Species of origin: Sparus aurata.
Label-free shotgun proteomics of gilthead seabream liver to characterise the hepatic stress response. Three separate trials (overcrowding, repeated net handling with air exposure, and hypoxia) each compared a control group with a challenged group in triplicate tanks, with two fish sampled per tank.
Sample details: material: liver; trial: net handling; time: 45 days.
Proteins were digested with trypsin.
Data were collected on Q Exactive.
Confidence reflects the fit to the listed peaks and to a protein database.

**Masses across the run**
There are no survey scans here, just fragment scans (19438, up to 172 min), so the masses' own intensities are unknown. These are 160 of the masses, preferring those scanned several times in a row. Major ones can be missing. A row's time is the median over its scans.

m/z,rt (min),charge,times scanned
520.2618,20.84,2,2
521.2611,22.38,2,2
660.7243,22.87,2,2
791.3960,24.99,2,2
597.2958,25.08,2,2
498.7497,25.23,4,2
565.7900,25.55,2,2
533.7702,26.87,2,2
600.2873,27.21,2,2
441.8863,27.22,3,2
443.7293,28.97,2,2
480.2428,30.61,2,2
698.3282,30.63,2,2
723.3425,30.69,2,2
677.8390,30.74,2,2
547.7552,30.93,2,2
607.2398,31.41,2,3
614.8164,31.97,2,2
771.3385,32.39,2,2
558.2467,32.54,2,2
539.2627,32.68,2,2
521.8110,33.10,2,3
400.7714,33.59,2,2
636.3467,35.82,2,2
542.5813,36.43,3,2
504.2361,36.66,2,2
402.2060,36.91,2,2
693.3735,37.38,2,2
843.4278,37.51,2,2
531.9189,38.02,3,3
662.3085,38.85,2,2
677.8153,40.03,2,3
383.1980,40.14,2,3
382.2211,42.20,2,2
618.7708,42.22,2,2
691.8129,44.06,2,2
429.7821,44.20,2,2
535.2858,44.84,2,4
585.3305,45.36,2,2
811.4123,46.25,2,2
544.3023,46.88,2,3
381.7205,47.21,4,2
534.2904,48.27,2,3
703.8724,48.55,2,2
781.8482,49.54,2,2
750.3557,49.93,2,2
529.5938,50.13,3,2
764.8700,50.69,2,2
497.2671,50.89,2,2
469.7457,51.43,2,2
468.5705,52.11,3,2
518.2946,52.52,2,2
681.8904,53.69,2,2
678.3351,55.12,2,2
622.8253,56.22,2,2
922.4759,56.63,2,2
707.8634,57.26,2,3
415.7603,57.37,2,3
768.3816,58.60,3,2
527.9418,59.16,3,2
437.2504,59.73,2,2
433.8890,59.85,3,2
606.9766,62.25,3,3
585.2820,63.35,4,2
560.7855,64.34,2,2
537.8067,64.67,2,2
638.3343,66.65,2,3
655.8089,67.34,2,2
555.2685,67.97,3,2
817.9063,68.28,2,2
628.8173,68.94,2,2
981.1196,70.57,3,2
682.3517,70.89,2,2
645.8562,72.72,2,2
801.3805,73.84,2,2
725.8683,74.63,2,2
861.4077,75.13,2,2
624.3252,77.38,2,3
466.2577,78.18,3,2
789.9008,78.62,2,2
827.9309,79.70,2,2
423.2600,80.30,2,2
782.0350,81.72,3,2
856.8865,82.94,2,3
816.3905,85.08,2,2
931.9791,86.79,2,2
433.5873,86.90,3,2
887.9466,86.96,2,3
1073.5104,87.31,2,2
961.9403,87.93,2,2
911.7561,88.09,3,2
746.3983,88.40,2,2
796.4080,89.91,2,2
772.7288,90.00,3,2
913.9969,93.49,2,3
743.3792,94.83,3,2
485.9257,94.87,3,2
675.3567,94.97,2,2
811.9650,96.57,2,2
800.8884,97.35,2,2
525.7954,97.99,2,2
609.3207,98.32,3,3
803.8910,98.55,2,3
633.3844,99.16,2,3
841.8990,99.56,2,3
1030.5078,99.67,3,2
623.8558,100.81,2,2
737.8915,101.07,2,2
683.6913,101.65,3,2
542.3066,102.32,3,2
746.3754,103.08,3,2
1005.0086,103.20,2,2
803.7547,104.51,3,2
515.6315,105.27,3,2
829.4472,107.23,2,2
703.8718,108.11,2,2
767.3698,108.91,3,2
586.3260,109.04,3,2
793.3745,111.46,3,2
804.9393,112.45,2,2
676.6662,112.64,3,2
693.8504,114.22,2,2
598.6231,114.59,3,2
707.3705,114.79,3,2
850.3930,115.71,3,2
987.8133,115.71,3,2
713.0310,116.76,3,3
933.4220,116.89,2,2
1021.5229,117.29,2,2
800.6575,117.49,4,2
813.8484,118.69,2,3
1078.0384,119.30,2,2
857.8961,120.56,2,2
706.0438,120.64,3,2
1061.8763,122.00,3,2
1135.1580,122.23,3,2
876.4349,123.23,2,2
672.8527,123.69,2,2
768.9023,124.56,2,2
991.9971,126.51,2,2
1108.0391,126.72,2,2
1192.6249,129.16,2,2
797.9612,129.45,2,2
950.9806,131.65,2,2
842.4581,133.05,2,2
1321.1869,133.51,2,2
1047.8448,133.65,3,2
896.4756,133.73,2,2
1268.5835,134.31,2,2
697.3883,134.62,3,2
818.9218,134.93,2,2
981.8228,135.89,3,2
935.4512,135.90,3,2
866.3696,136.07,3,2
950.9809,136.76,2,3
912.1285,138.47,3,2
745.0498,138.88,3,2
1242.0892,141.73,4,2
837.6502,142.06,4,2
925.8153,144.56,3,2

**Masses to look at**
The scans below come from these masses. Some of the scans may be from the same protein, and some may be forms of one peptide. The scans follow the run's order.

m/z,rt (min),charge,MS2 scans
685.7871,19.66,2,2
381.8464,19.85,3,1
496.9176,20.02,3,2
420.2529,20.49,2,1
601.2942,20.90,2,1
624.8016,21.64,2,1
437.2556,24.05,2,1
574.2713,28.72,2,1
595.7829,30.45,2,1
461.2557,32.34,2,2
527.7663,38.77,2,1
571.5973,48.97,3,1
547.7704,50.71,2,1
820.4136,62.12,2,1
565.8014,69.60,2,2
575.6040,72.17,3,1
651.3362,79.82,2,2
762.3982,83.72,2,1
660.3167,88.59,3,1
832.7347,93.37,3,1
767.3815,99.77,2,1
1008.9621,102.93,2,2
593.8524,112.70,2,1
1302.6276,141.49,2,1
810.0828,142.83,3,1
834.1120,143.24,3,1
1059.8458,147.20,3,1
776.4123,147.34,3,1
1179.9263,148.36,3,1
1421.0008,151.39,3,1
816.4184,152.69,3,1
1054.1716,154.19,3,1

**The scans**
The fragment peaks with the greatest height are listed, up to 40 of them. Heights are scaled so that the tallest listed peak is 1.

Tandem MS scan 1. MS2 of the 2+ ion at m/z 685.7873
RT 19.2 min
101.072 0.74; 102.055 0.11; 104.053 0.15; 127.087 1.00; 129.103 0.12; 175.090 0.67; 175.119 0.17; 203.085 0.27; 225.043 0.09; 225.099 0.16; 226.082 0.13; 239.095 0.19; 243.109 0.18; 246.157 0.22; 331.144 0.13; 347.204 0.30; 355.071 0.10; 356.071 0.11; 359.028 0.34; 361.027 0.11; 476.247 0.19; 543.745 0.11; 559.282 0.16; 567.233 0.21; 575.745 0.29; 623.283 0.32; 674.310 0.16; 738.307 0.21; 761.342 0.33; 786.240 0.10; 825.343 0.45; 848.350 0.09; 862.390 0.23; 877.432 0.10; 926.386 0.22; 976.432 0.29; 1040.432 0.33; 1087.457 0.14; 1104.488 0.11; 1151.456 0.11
Top hit: AMQNTSDM(ox)ETAR, probability 0.99
Protein: Junction plakoglobin a (JUP, A0A671TTF4)
Fragment assignments: 101.072: imm(Q); 102.055: imm(E); 104.053: imm(M); 175.090: a_2; 175.119: y_1; 203.085: b_2; 243.109: internal QN; 246.157: y_2; 331.144: b_3; 347.204: y_3; 476.247: y_4; 559.282: y_5-64; 575.745: y_10-18^2; 623.283: y_5; 674.310: y_6-64; 738.307: y_6; 761.342: y_7-64; 825.343: y_7; 862.390: y_8-64; 926.386: y_8; 976.432: y_9-64; 1040.432: y_9; 1104.488: y_10-64; 1151.456: y_10-17

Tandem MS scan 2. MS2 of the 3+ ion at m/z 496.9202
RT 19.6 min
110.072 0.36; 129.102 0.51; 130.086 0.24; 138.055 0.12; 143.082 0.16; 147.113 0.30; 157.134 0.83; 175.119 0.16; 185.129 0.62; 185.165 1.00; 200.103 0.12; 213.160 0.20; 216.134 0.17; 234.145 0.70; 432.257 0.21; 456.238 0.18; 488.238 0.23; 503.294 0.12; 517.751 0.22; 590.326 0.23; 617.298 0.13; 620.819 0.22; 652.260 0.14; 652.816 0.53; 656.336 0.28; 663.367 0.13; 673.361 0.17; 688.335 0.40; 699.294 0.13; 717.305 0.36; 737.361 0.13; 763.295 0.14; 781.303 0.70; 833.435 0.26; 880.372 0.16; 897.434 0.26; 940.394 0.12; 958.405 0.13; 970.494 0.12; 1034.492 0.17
Top hit: IAAAQHSM(ox)TGSAISK, probability 0.99
Protein: Phosphatidylinositol-binding clathrin assembly protein (si:ch211-200p22.4, A0A671W062)
Fragment assignments: 110.072: imm(H); 129.102: y_1-18; 130.086: y_1-17; 143.082: internal AA; 147.113: y_1; 157.134: a_2; 185.129: b_2; 200.103: internal AQ; 216.134: y_2-18; 234.145: y_2; 517.751: y_10^2; 617.298: y_12^2; 620.819: y_13-64^2; 652.816: y_13^2; 656.336: y_14-64^2; 663.367: y_7; 688.335: y_14^2; 833.435: y_9-64; 897.434: y_9; 970.494: y_10-64; 1034.492: y_10

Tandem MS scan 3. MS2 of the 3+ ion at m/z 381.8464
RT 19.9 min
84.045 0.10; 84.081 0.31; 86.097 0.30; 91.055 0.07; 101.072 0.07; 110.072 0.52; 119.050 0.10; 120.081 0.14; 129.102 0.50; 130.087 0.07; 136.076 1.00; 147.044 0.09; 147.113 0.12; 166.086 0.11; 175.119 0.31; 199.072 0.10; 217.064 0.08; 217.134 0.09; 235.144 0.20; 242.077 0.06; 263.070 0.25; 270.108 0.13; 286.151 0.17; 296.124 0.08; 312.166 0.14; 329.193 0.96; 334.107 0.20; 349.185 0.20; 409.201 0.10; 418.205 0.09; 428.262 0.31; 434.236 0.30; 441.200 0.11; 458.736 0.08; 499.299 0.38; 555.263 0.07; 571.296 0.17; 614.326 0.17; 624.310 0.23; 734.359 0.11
Top hit: YVM(ox)YHGTTR, probability 0.99
Protein: PARP catalytic domain-containing protein (A0A671XHZ7)
Fragment assignments: 110.072: imm(H); 136.076: imm(Y); 175.119: y_1; 235.144: a_2; 286.151: y_5^2; 409.201: y_7-64^2; 434.236: y_4; 441.200: y_7^2; 571.296: y_5; 734.359: y_6

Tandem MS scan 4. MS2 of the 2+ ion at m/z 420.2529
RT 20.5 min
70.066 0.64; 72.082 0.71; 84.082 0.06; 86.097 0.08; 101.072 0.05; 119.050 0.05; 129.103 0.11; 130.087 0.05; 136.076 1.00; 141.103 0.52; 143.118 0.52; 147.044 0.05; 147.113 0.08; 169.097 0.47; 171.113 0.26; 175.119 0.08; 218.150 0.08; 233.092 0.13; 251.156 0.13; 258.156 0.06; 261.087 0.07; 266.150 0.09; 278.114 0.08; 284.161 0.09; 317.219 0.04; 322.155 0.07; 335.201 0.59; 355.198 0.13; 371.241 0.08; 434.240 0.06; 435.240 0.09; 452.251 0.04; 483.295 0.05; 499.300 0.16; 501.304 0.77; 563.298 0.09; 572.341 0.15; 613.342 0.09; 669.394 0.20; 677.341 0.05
Top hit: VAPAPSVAK, probability 0.99
Protein: 60S ribosomal protein L7a (RPL7A, A0A671W8S7)
Fragment assignments: 70.066: imm(P); 72.082: imm(V); 84.082: imm(K-17); 129.103: y_1-18; 130.087: y_1-17; 141.103: internal AP-28; 143.118: a_2; 147.113: y_1; 169.097: internal AP; 171.113: b_2; 218.150: y_2; 251.156: y_5^2; 266.150: internal PAP; 284.161: internal PSV; 317.219: y_3; 335.201: y_7^2; 355.198: internal APSV; 452.251: internal PAPSV; 483.295: y_5-18; 501.304: y_5; 572.341: y_6; 669.394: y_7

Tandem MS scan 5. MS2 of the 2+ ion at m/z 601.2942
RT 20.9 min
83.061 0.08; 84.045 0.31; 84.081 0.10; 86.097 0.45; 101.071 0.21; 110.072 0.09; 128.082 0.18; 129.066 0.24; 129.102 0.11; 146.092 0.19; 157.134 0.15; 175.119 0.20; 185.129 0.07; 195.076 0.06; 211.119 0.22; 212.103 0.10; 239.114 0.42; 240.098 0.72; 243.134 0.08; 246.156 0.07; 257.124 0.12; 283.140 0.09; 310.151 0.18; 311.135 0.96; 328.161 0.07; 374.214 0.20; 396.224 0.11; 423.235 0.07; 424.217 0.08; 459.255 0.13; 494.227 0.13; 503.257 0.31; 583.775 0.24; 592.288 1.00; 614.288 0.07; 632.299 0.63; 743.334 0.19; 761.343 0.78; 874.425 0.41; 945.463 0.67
Top hit: QQALEEEQAR, probability 0.99
Protein: Phosphatidylinositol-binding clathrin assembly protein (si:ch211-200p22.4, A0A671W062)
Fragment assignments: 84.045: imm(E-18); 86.097: imm(L/I); 101.071: a_1; 157.134: internal AL-28; 175.119: y_1; 185.129: internal AL; 239.114: b_2-18; 240.098: b_2-17; 243.134: internal LE; 246.156: y_2; 257.124: b_2; 310.151: b_3-18; 311.135: b_3-17; 328.161: b_3; 374.214: y_3; 423.235: b_4-18; 424.217: b_4-17; 503.257: y_4; 592.288: precursor-18^2; 614.288: y_5-18; 632.299: y_5; 743.334: y_6-18; 761.343: y_6; 874.425: y_7; 945.463: y_8

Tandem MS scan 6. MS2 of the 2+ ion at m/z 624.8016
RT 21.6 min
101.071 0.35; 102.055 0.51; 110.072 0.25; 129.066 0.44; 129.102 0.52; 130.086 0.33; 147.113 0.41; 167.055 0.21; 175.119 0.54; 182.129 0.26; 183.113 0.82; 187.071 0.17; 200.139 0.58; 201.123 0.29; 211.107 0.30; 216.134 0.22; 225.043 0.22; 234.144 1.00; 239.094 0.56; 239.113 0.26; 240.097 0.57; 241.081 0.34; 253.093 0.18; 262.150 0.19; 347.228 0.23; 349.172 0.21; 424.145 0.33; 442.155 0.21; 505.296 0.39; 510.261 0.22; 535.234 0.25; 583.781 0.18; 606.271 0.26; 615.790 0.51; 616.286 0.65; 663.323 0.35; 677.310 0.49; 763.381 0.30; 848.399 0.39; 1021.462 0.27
Top hit: QVEEEEGTISK, probability 0.99
Protein: Apolipoprotein C-II (apoc2, A0A671WIV1)
Fragment assignments: 101.071: a_1; 102.055: imm(E); 129.102: y_1-18; 130.086: y_1-17; 147.113: y_1; 200.139: a_2; 211.107: b_2-17; 216.134: y_2-18; 234.144: y_2; 347.228: y_3; 505.296: y_5; 615.790: precursor-18^2; 616.286: precursor-17^2; 763.381: y_7; 1021.462: y_9

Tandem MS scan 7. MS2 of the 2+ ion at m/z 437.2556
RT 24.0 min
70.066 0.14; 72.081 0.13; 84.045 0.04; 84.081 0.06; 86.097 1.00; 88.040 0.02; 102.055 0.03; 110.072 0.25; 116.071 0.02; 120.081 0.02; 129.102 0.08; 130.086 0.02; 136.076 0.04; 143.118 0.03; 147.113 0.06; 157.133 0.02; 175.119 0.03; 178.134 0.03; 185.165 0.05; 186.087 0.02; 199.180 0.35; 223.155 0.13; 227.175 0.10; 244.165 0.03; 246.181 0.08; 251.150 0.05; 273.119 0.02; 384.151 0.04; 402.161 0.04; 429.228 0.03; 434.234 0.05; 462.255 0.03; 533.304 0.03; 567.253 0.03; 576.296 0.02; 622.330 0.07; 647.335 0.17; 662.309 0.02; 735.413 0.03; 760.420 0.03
Top hit: LLANSEVK, probability 0.99
Protein: Aminomethyltransferase (AMT, A0A671YXI7)
Fragment assignments: 72.081: imm(V); 84.045: imm(E-18); 84.081: imm(K-17); 86.097: imm(L/I); 102.055: imm(E); 129.102: y_1-18; 130.086: y_1-17; 147.113: y_1; 186.087: internal AN; 199.180: a_2; 227.175: b_2; 246.181: y_2; 273.119: internal ANS; 402.161: internal ANSE; 462.255: y_4; 576.296: y_5; 647.335: y_6; 760.420: y_7

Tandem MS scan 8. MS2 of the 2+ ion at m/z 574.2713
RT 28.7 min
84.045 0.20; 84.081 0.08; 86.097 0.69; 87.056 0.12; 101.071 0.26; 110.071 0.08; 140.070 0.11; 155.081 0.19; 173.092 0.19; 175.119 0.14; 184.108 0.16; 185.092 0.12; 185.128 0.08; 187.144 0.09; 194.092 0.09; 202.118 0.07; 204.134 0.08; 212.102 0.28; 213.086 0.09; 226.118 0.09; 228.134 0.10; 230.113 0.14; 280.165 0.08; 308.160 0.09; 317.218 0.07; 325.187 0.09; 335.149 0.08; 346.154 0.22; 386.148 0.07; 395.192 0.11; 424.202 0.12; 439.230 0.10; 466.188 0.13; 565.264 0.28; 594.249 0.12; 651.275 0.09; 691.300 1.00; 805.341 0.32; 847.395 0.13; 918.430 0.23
Top hit: QTLNPQMC(cam)R, probability 0.99
Protein: a variant or close relative of Uncharacterized protein (LOC115574503, A0A671X3S2)
Fragment assignments: 84.045: imm(Q-17); 86.097: imm(L/I); 87.056: imm(N); 101.071: a_1; 175.119: y_1; 202.118: a_2; 212.102: b_2-18; 213.086: b_2-17; 226.118: internal PQ; 228.134: internal LN; 230.113: b_2; 325.187: b_3-18; 335.149: y_2; 346.154: y_5^2; 439.230: b_4-18; 466.188: y_3; 565.264: precursor-18^2; 594.249: y_4; 691.300: y_5; 805.341: y_6; 918.430: y_7

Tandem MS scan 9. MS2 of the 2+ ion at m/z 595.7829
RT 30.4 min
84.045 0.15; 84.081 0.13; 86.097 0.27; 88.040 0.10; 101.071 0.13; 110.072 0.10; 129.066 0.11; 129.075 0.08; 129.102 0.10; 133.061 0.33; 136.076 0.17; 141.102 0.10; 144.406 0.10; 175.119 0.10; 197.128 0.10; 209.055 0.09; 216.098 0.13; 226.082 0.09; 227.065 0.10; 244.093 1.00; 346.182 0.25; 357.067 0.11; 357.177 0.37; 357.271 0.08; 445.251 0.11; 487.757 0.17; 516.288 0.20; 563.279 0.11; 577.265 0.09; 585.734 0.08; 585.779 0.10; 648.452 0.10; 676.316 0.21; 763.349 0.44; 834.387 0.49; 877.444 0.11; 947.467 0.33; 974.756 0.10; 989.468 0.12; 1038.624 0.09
Top hit: DQLASC(cam)AVGGGR, probability 0.99
Protein: Peptidoglycan recognition protein 6 (PGLYRP2, A0A671Y513)
Fragment assignments: 84.045: imm(Q-17); 86.097: imm(L/I); 88.040: a_1; 101.071: imm(Q); 175.119: y_1; 216.098: a_2; 226.082: b_2-18; 227.065: b_2-17; 244.093: b_2; 346.182: y_4; 357.177: b_3; 445.251: y_5; 516.288: y_6; 676.316: y_7; 763.349: y_8; 834.387: y_9; 947.467: y_10

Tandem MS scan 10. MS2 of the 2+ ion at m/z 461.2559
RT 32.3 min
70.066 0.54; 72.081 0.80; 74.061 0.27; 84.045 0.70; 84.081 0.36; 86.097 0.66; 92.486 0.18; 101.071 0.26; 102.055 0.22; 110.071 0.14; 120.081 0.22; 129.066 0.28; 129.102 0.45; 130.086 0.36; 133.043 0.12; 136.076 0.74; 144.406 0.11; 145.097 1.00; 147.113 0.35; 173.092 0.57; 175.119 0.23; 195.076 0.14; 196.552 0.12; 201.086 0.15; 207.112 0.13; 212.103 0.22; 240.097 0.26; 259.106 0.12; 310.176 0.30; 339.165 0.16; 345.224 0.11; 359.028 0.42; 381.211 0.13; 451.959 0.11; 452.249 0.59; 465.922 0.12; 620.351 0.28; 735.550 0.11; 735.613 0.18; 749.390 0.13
Top hit: QEVIAAYK, probability 0.98
Protein: Annexin (ANXA6, A0A671U8B3)
Fragment assignments: 72.081: imm(V); 84.045: imm(E-18); 84.081: imm(K-17); 86.097: imm(L/I); 101.071: a_1; 102.055: imm(E); 129.102: y_1-18; 130.086: y_1-17; 136.076: imm(Y); 147.113: y_1; 240.097: b_2-18; 310.176: y_2; 339.165: b_3-18; 381.211: y_3; 452.249: y_4

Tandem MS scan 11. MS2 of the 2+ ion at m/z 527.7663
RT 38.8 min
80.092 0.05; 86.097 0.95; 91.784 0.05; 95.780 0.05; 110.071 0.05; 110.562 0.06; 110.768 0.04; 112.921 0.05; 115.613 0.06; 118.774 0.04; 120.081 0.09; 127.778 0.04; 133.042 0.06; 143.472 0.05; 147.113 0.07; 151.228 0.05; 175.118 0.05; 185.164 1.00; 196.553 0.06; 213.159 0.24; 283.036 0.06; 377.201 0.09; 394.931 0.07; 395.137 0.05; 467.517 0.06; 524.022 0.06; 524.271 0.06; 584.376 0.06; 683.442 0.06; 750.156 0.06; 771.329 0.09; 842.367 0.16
Top hit: VIASC(cam)FTEK, probability 0.99
Protein: Dehydrogenase/reductase 9 (DHRS9, A0A671UUN0)
Fragment assignments: 86.097: imm(L/I); 120.081: imm(F); 133.042: imm(C(cam)); 147.113: y_1; 185.164: a_2; 213.159: b_2; 377.201: y_3; 395.137: internal SC(cam)F; 524.271: y_4; 771.329: y_6; 842.367: y_7

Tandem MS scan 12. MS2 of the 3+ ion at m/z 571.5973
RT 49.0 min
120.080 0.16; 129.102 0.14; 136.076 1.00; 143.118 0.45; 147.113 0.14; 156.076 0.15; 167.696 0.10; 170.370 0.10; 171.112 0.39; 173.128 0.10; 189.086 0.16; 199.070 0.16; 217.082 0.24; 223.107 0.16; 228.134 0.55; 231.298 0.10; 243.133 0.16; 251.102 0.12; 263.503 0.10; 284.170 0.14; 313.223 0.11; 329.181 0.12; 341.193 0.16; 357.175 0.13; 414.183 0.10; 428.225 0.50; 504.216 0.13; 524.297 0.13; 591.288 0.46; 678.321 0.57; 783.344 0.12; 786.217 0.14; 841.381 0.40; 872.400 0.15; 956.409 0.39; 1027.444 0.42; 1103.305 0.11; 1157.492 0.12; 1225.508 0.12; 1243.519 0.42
Top hit: LGGLESEADYSYSGHK, probability 0.99
Protein: Cathepsin F (ctsf, A0A671YBA4)
Fragment assignments: 129.102: y_1-18; 136.076: imm(Y); 143.118: a_2; 147.113: y_1; 171.112: b_2; 189.086: internal ES-28; 199.070: internal ES-18; 217.082: internal ES; 223.107: internal YS-28; 228.134: b_3; 243.133: internal LE; 251.102: internal YS; 284.170: y_2; 341.193: y_3; 357.175: internal GGLE; 428.225: y_4; 591.288: y_5; 678.321: y_6; 841.381: y_7; 872.400: b_9; 956.409: y_8; 1027.444: y_9; 1225.508: y_11-18; 1243.519: y_11

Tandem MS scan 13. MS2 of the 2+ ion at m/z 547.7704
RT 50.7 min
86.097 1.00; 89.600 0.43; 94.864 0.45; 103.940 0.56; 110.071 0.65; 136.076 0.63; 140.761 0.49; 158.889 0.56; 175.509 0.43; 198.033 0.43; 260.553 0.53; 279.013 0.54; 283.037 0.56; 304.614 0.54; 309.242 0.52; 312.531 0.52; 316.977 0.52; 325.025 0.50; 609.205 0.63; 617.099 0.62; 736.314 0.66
Top hit: VLM(ox)TC(cam)DLAR, probability 0.60
Protein: Dehydrogenase/reductase (SDR family) member 1 (DHRS1, A0A671XF69), if the peptide is right
Fragment assignments: 86.097: imm(L/I); 736.314: b_6

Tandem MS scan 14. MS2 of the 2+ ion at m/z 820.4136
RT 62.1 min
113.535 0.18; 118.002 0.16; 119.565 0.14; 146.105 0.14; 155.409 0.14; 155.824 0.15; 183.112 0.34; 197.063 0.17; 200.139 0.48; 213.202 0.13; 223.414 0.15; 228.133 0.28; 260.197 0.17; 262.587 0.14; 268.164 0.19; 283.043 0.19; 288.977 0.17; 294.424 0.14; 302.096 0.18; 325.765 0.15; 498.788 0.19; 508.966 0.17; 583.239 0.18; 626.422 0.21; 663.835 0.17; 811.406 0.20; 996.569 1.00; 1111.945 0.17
Top hit: QVEDGDPGSEPVAVLK, probability 0.90
Protein: Peptidoglycan recognition protein 6 (PGLYRP2, A0A671Y513)
Fragment assignments: 200.139: a_2; 228.133: b_2; 260.197: y_2; 268.164: internal PVA; 302.096: internal EDG; 498.788: y_10^2; 626.422: y_6; 811.406: precursor-18^2; 996.569: y_10

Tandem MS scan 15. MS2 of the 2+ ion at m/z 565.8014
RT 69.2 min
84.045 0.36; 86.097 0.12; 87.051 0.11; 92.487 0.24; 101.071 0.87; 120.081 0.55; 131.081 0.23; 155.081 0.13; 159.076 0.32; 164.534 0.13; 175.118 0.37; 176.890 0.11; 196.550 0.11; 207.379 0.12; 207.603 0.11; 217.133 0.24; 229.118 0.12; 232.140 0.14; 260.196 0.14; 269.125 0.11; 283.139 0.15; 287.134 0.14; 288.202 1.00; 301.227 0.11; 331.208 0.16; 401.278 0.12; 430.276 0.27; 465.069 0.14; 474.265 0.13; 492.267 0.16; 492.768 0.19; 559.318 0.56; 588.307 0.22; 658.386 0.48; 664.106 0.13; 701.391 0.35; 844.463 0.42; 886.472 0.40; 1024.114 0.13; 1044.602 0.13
Top hit: SAQWVEVVGR, probability 0.99
Protein: Pterin-4-alpha-carbinolamine dehydratase (PCBD1, A0A671XME6)
Fragment assignments: 84.045: imm(E-18); 101.071: imm(Q); 131.081: a_2; 159.076: b_2; 175.118: y_1; 232.140: y_2; 269.125: b_3-18; 287.134: b_3; 331.208: y_3; 430.276: y_4; 559.318: y_5; 658.386: y_6; 844.463: y_7

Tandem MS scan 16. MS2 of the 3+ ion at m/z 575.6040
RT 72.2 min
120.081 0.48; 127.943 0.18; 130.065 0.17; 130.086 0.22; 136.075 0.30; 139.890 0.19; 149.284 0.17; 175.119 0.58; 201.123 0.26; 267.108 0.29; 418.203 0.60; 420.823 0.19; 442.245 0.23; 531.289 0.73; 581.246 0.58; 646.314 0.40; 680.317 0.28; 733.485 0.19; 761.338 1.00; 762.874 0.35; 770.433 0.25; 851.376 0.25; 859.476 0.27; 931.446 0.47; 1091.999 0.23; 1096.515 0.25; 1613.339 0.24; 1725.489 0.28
Top hit: HEWQVNGLDDIQDR, probability 0.99
Protein: Cofilin 2 (muscle) (CFL2, A0A671YIH5)
Fragment assignments: 175.119: y_1; 267.108: b_2; 418.203: y_3; 531.289: y_4; 581.246: b_4; 646.314: y_5; 680.317: b_5; 761.338: y_6; 851.376: b_7; 931.446: y_8

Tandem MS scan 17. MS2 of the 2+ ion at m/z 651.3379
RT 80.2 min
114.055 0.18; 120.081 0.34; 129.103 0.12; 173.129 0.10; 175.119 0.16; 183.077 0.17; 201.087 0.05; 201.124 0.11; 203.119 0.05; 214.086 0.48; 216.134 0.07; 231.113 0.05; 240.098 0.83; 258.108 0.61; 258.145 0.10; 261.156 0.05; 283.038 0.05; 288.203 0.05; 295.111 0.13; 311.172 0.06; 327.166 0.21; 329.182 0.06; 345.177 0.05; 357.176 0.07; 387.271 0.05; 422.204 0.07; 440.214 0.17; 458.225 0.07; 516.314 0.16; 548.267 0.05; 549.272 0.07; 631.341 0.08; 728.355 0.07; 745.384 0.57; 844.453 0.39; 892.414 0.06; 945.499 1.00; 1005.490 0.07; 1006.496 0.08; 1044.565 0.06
Top hit: (ac)-ASGVTVNDEVIR, probability 0.99
Protein: Cofilin 2 (muscle) (CFL2, A0A671YIH5)
Fragment assignments: 114.055: b_1; 173.129: internal VT-28; 175.119: y_1; 183.077: b_2-18; 201.087: b_2; 201.124: internal VT; 240.098: b_3-18; 258.108: b_3; 258.145: internal GVT; 288.203: y_2; 329.182: a_4; 345.177: internal SGVT; 357.176: b_4; 387.271: y_3; 440.214: b_5-18; 458.225: b_5; 516.314: y_4; 631.341: y_5; 728.355: y_6-17; 745.384: y_6; 844.453: y_7; 945.499: y_8; 1044.565: y_9

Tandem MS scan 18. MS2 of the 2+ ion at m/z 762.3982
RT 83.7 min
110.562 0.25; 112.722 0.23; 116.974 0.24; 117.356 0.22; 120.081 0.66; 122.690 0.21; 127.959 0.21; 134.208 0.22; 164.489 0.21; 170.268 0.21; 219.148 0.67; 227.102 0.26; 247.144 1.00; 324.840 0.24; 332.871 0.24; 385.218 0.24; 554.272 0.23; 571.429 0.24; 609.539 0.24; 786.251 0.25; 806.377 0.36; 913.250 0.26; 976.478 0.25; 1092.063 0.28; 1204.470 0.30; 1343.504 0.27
Top hit: VFLTSGLGGMSGAQAK, probability 0.60
Protein: Urocanate hydratase (UROC1, A0A671VXR9), if the peptide is right
Fragment assignments: 120.081: imm(F); 219.148: a_2; 247.144: b_2; 806.377: y_9; 976.478: y_11

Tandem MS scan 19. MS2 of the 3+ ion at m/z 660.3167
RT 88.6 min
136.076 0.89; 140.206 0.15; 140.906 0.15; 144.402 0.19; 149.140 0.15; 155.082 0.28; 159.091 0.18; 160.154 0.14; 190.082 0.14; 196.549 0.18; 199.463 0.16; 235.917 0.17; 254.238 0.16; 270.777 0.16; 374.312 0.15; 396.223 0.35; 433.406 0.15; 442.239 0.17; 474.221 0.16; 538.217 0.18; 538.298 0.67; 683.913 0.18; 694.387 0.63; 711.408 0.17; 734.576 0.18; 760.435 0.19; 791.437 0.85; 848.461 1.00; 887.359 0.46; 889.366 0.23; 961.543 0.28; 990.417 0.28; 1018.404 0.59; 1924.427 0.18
Top hit: SGFHQSADGMLGPGVYLSR, probability 0.90
Protein: PARP catalytic domain-containing protein (A0A671XHZ7)
Fragment assignments: 136.076: imm(Y); 155.082: internal GP; 396.223: y_7^2; 538.298: y_4; 694.387: y_6; 791.437: y_7; 848.461: y_8; 887.359: b_9; 961.543: y_9; 1018.404: b_10

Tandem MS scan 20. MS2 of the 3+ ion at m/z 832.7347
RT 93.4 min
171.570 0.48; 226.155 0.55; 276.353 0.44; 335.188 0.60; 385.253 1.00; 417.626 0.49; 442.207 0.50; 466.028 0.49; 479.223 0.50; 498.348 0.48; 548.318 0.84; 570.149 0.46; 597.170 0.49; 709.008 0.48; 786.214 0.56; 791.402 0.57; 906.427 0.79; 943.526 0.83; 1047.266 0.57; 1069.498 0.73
Top hit: WTTAPKPTMANDLYDQDYPIR, probability 0.90
Protein: Glycine amidinotransferase (GATM, A0A671XX23)
Fragment assignments: 385.253: y_3; 442.207: b_4-18; 548.318: y_4; 791.402: y_6; 906.427: y_7; 1069.498: y_8

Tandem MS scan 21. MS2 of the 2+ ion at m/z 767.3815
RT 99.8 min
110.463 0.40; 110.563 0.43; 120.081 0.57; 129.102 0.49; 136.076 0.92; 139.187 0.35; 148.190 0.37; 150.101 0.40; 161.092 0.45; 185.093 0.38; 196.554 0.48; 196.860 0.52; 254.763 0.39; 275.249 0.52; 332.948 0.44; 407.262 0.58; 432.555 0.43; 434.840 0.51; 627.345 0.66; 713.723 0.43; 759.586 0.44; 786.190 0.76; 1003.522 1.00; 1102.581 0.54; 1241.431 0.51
Top hit: TSQDVTFQGYFIK, probability 0.90
Protein: a variant or close relative of Uncharacterized protein (LOC115574503, A0A671X3S2)
Fragment assignments: 120.081: imm(F); 129.102: y_1-18; 136.076: imm(Y); 161.092: a_2; 407.262: y_3; 627.345: y_5; 1003.522: y_8; 1102.581: y_9

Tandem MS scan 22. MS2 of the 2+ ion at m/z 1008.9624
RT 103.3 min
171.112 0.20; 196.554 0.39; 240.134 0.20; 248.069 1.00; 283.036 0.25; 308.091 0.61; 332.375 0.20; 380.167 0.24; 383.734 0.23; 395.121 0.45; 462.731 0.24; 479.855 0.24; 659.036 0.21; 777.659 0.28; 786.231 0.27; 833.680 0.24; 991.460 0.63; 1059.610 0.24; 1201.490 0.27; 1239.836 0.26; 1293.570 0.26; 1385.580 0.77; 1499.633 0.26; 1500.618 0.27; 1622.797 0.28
Top hit: VGFTLNPSPHELC(cam)AVSC(cam)E, probability 0.90
Protein: Uncharacterized protein (LOC115574503, A0A671X3S2)
Fragment assignments: 308.091: y_2; 395.121: y_3; 1201.490: y_10; 1385.580: y_12; 1499.633: y_13; 1622.797: b_15

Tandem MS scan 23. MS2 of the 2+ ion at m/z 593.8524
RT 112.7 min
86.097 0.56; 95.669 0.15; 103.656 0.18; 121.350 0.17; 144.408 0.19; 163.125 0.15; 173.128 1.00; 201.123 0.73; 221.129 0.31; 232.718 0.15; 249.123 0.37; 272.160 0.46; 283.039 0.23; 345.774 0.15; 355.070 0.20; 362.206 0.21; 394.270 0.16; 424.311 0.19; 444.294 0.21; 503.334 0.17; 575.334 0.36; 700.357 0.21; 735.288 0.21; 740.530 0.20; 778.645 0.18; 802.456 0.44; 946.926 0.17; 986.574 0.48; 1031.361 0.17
Top hit: TVAINLMGVIR, probability 0.99
Protein: 15-hydroxyprostaglandin dehydrogenase [NAD(+)] (zgc:56585, A0A671YDM0)
Fragment assignments: 86.097: imm(L/I); 173.128: a_2; 201.123: b_2; 272.160: b_3; 444.294: y_4; 575.334: y_5; 802.456: y_7; 986.574: y_9

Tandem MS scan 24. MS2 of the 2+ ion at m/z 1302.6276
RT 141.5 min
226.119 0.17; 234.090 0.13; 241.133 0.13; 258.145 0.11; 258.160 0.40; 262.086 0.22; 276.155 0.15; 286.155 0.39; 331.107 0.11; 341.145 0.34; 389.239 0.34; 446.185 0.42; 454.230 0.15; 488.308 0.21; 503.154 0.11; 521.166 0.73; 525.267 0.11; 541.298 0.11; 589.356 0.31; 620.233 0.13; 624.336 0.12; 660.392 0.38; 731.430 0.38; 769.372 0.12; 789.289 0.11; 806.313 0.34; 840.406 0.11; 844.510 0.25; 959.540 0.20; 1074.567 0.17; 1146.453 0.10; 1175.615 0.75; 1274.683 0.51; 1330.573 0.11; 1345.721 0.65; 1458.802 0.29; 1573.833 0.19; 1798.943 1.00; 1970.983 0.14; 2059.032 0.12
Top hit: WVC(cam)TSGDPQDLAVTDDIAATVLEK, probability 0.99
Protein: Urocanate hydratase (UROC1, A0A671VXR9)
Fragment assignments: 226.119: internal PQ; 234.090: internal C(cam)T-28; 258.145: y_2-18; 258.160: a_2; 262.086: internal C(cam)T; 276.155: y_2; 286.155: b_2; 341.145: internal DPQ; 389.239: y_3; 446.185: b_3; 454.230: internal PQDL; 488.308: y_4; 525.267: internal PQDLA; 589.356: y_5; 624.336: internal PQDLAV; 660.392: y_6; 731.430: y_7; 806.313: b_7; 844.510: y_8; 959.540: y_9; 1074.567: y_10; 1146.453: b_10; 1175.615: y_11; 1274.683: y_12; 1330.573: b_12; 1345.721: y_13; 1458.802: y_14; 1573.833: y_15; 1798.943: y_17; 1970.983: y_19

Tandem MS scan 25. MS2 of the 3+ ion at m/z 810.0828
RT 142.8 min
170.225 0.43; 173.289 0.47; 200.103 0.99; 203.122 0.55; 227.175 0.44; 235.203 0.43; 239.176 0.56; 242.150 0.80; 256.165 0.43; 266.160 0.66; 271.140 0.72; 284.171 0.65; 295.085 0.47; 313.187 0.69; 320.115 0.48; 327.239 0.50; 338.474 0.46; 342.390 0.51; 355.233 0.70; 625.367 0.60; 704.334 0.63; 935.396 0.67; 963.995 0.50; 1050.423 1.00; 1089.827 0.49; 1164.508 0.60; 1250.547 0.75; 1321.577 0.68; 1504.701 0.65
Top hit: IGIAAQALGIAQASLDC(cam)AADYAHK, probability 0.85
Protein: Short-chain specific acyl-CoA dehydrogenase, mitochondrial (ACADS, A0A671XPE7)
Fragment assignments: 242.150: internal GIA; 256.165: internal IAA; 266.160: y_2-18; 271.140: internal AAQ; 284.171: y_2; 313.187: internal QAL; 327.239: a_4; 355.233: b_4; 625.367: b_7; 704.334: y_6; 935.396: y_8; 1050.423: y_9; 1250.547: y_11; 1321.577: y_12

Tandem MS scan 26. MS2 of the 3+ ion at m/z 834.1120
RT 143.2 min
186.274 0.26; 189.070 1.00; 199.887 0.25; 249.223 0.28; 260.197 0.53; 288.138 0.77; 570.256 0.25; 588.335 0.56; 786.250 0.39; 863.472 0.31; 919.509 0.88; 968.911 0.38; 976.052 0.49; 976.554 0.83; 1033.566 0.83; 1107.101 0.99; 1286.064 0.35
Top hit: MGVFDLLQTRPGLDAAQVAQELK, probability 0.90
Protein: Acetylserotonin O-methyltransferase-like (ASMTL, A0A671Y722)
Fragment assignments: 189.070: b_2; 260.197: y_2; 288.138: b_3; 588.335: y_5; 919.509: y_17^2; 976.052: y_18^2; 976.554: y_18^2 iso1; 1033.566: y_19^2; 1107.101: y_20^2

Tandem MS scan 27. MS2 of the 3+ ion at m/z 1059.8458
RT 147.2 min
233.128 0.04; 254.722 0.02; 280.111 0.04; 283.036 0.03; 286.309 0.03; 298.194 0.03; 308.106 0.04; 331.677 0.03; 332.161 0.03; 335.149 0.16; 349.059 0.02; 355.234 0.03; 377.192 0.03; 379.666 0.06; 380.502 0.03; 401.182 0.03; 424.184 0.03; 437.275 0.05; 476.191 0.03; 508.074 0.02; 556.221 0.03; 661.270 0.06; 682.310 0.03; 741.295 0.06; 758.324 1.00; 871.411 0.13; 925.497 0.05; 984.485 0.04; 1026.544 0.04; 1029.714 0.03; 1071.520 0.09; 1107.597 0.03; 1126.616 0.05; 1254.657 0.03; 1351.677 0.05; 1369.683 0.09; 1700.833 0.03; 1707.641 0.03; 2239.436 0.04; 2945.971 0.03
Top hit: QILVGDIGETVEDPYAC(cam)FVSLLPPNDC(cam)R, probability 0.90
Protein: Cofilin 2 (muscle) (CFL2, A0A671YIH5)
Fragment assignments: 280.111: internal C(cam)F-28; 308.106: internal C(cam)F; 332.161: internal PYA; 335.149: y_2; 355.234: b_3; 379.666: y_6^2; 424.184: internal PPND; 437.275: b_4-17; 661.270: y_5; 741.295: y_6-17; 758.324: y_6; 871.411: y_7; 925.497: b_9; 984.485: y_8; 1026.544: b_10; 1071.520: y_9; 1107.597: b_11-18; 1254.657: b_12; 1351.677: b_13-18; 1369.683: b_13; 1700.833: b_16

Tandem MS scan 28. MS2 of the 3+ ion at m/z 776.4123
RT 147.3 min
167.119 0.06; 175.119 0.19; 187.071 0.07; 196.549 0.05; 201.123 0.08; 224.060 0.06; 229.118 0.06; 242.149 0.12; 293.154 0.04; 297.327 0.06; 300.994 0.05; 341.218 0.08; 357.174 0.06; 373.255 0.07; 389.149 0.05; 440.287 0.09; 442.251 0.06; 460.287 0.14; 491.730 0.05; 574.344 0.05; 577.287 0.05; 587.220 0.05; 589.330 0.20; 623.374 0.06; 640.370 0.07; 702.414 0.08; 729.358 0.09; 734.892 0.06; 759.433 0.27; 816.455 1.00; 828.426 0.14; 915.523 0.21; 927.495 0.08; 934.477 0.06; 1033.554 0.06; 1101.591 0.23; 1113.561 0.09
Top hit: AGLVVEC(cam)VVADLGEVGGLESVVR, probability 0.99
Protein: Sepiapterin reductase (SPR, A0A671YBV4)
Fragment assignments: 175.119: y_1; 187.071: internal AD; 201.123: internal VE-28; 229.118: internal VE; 242.149: b_3; 341.218: b_4; 357.174: internal ADLG; 373.255: y_3; 389.149: internal VEC(cam); 440.287: b_5; 460.287: y_4; 589.330: y_5; 702.414: y_6; 729.358: b_7; 759.433: y_7; 816.455: y_8; 828.426: b_8; 915.523: y_9; 927.495: b_9; 1101.591: y_11; 1113.561: b_11

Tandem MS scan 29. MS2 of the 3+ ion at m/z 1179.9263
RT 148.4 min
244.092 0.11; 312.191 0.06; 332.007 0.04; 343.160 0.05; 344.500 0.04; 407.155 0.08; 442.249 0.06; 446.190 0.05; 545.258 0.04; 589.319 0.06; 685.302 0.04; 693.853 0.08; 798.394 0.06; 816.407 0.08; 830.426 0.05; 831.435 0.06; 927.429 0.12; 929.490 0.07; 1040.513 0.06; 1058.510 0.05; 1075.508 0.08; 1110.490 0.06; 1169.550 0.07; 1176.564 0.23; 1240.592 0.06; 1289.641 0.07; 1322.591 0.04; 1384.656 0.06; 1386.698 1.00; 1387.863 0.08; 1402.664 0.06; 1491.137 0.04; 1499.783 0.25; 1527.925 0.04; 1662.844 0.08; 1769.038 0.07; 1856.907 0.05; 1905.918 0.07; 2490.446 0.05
Top hit: LVSSGVDSALSTSESLVDQYLPLTEDELELEAK, probability 0.90
Protein: Perilipin (PLIN2, A0A671YVB0)
Fragment assignments: 244.092: internal DQ; 312.191: internal PLT; 343.160: internal VDQ; 407.155: internal DQY; 589.319: y_5; 685.302: internal PLTEDE; 693.853: y_12^2; 798.394: b_9-18; 816.407: b_9; 831.435: y_7; 929.490: b_10; 1075.508: y_9; 1176.564: y_10; 1289.641: y_11; 1386.698: y_12; 1402.664: b_15-18; 1499.783: y_13; 1662.844: y_14; 1905.918: y_16

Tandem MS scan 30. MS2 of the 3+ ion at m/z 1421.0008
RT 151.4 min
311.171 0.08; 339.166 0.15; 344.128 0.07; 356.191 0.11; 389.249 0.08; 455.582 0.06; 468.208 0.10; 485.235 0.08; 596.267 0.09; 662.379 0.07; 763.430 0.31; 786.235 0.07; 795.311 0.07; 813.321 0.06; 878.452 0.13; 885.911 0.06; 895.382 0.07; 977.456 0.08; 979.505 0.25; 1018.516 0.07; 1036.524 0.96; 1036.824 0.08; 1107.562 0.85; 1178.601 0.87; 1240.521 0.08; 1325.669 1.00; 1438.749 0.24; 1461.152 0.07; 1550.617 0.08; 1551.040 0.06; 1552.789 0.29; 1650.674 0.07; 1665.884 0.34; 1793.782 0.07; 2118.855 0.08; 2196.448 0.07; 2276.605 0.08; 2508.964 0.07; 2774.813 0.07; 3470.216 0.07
Top hit: QNLEESEVTNSYFHDDNLMETVLNLFAAGTDTTATTLR, probability 0.90
Protein: Uncharacterized protein (LOC115574503, A0A671X3S2)
Fragment assignments: 339.166: b_3-17; 356.191: b_3; 389.249: y_3; 468.208: b_4-17; 485.235: b_4; 596.267: b_5-18; 662.379: y_6; 763.430: y_7; 813.321: b_7-17; 878.452: y_8; 979.505: y_9; 1018.516: y_10-18; 1036.524: y_10; 1107.562: y_11; 1178.601: y_12; 1240.521: b_21-17^2; 1325.669: y_13; 1438.749: y_14; 1552.789: y_15; 1665.884: y_16

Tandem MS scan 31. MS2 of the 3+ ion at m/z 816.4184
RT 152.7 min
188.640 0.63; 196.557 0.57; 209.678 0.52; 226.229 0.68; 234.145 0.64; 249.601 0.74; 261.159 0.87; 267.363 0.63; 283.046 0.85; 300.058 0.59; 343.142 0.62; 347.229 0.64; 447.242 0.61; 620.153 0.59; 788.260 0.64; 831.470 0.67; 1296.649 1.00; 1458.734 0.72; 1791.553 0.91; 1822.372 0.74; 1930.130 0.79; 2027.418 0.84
Top hit: LFWLPLSYMPTC(cam)ISDYLLSK, probability 0.90
Protein: Dehydrogenase/reductase 9 (DHRS9, A0A671UUN0)
Fragment assignments: 234.145: y_2; 261.159: b_2; 347.229: y_3; 447.242: b_3; 1296.649: y_11

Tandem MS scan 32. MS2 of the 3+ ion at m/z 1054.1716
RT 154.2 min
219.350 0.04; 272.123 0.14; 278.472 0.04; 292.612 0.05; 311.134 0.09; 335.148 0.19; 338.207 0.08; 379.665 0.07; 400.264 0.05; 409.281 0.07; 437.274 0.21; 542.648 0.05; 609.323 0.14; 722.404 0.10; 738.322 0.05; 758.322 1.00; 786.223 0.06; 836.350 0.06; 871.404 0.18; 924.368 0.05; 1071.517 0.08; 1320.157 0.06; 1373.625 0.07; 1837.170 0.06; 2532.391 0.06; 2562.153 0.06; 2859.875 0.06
Relative to scan 27, the neutral mass is about 17.02 Da lighter. Shared peaks include that scan's y_2, y_6, y_6^2, y_7 and y_9. Moved by the same mass: scan 27's b_3 to 338.207.
Top hit: (pyro)-QILVGDIGETVEDPYAC(cam)FVSLLPPNDC(cam)R, probability 0.90
Protein: Cofilin 2 (muscle) (CFL2, A0A671YIH5)
Fragment assignments: 272.123: internal VGD; 335.148: y_2; 338.207: b_3; 379.665: y_6^2; 409.281: a_4; 437.274: b_4; 609.323: b_6; 722.404: b_7; 738.322: internal PYAC(cam)FV; 758.322: y_6; 871.404: y_7; 1071.517: y_9

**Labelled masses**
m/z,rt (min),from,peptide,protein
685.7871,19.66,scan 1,AMQNTSDM(ox)ETAR,JUP
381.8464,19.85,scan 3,YVM(ox)YHGTTR,PARP catalytic domain-containing protein (A0A671XHZ7)
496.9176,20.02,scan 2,IAAAQHSM(ox)TGSAISK,si:ch211-200p22.4
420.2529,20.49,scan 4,VAPAPSVAK,RPL7A
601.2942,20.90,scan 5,QQALEEEQAR,si:ch211-200p22.4
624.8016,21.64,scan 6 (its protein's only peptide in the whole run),QVEEEEGTISK,apoc2 (rests on one peptide)
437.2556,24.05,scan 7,LLANSEVK,AMT
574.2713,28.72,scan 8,QTLNPQMC(cam)R,a variant or close relative of Uncharacterized protein (A0A671X3S2)
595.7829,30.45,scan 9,DQLASC(cam)AVGGGR,PGLYRP2
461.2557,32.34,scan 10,QEVIAAYK,ANXA6
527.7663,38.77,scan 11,VIASC(cam)FTEK,DHRS9
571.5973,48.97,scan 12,LGGLESEADYSYSGHK,ctsf
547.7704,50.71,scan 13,VLM(ox)TC(cam)DLAR (uncertain),"DHRS1, if the peptide is right"
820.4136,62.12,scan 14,QVEDGDPGSEPVAVLK,PGLYRP2
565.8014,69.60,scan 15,SAQWVEVVGR,PCBD1
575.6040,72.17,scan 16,HEWQVNGLDDIQDR,CFL2
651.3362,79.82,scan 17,(ac)-ASGVTVNDEVIR,CFL2
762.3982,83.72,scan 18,VFLTSGLGGMSGAQAK (uncertain),"UROC1, if the peptide is right"
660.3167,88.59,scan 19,SGFHQSADGMLGPGVYLSR,PARP catalytic domain-containing protein (A0A671XHZ7)
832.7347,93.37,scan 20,WTTAPKPTMANDLYDQDYPIR,GATM
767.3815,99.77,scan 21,TSQDVTFQGYFIK,a variant or close relative of Uncharacterized protein (A0A671X3S2)
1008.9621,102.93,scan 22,VGFTLNPSPHELC(cam)AVSC(cam)E,Uncharacterized protein (A0A671X3S2)
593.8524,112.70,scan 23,TVAINLMGVIR,15-hydroxyprostaglandin dehydrogenase [NAD(+)] (A0A671YDM0)
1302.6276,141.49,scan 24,WVC(cam)TSGDPQDLAVTDDIAATVLEK,UROC1
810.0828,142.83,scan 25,IGIAAQALGIAQASLDC(cam)AADYAHK,ACADS
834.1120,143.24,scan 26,MGVFDLLQTRPGLDAAQVAQELK,ASMTL
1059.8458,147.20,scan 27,QILVGDIGETVEDPYAC(cam)FVSLLPPNDC(cam)R,CFL2
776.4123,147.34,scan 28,AGLVVEC(cam)VVADLGEVGGLESVVR,SPR
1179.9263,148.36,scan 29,LVSSGVDSALSTSESLVDQYLPLTEDELELEAK,PLIN2
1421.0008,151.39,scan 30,QNLEESEVTNSYFHDDNLMETVLNLFAAGTDTTATTLR,Uncharacterized protein (A0A671X3S2)
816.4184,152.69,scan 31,LFWLPLSYMPTC(cam)ISDYLLSK,DHRS9
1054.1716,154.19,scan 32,(pyro)-QILVGDIGETVEDPYAC(cam)FVSLLPPNDC(cam)R,CFL2

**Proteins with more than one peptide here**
- Scans 2 and 5: 2 peptides of Phosphatidylinositol-binding clathrin assembly protein (si:ch211-200p22.4, A0A671W062). These scans cover residues 10-24 and 325-334 of its 632 residues.
- Scans 3 and 19: 2 peptides of PARP catalytic domain-containing protein (A0A671XHZ7). These scans cover residues 30-38 and 47-65 of its 168 residues.
- Scans 8, 21, 22 and 30: 4 peptides of Uncharacterized protein (LOC115574503, A0A671X3S2) or of its close relatives.
- Scans 9 and 14: 2 peptides of Peptidoglycan recognition protein 6 (PGLYRP2, A0A671Y513). These scans cover residues 35-50 and 418-429 of its 478 residues.
- Scans 11 and 31: 2 peptides of Dehydrogenase/reductase 9 (DHRS9, A0A671UUN0). These scans cover residues 56-64 and 290-309 of its 319 residues.
- Scans 16, 17, 27 and 32: 3 peptides of Cofilin 2 (muscle) (CFL2, A0A671YIH5). These scans cover residues 2-13, 54-81 and 133-146 of its 166 residues.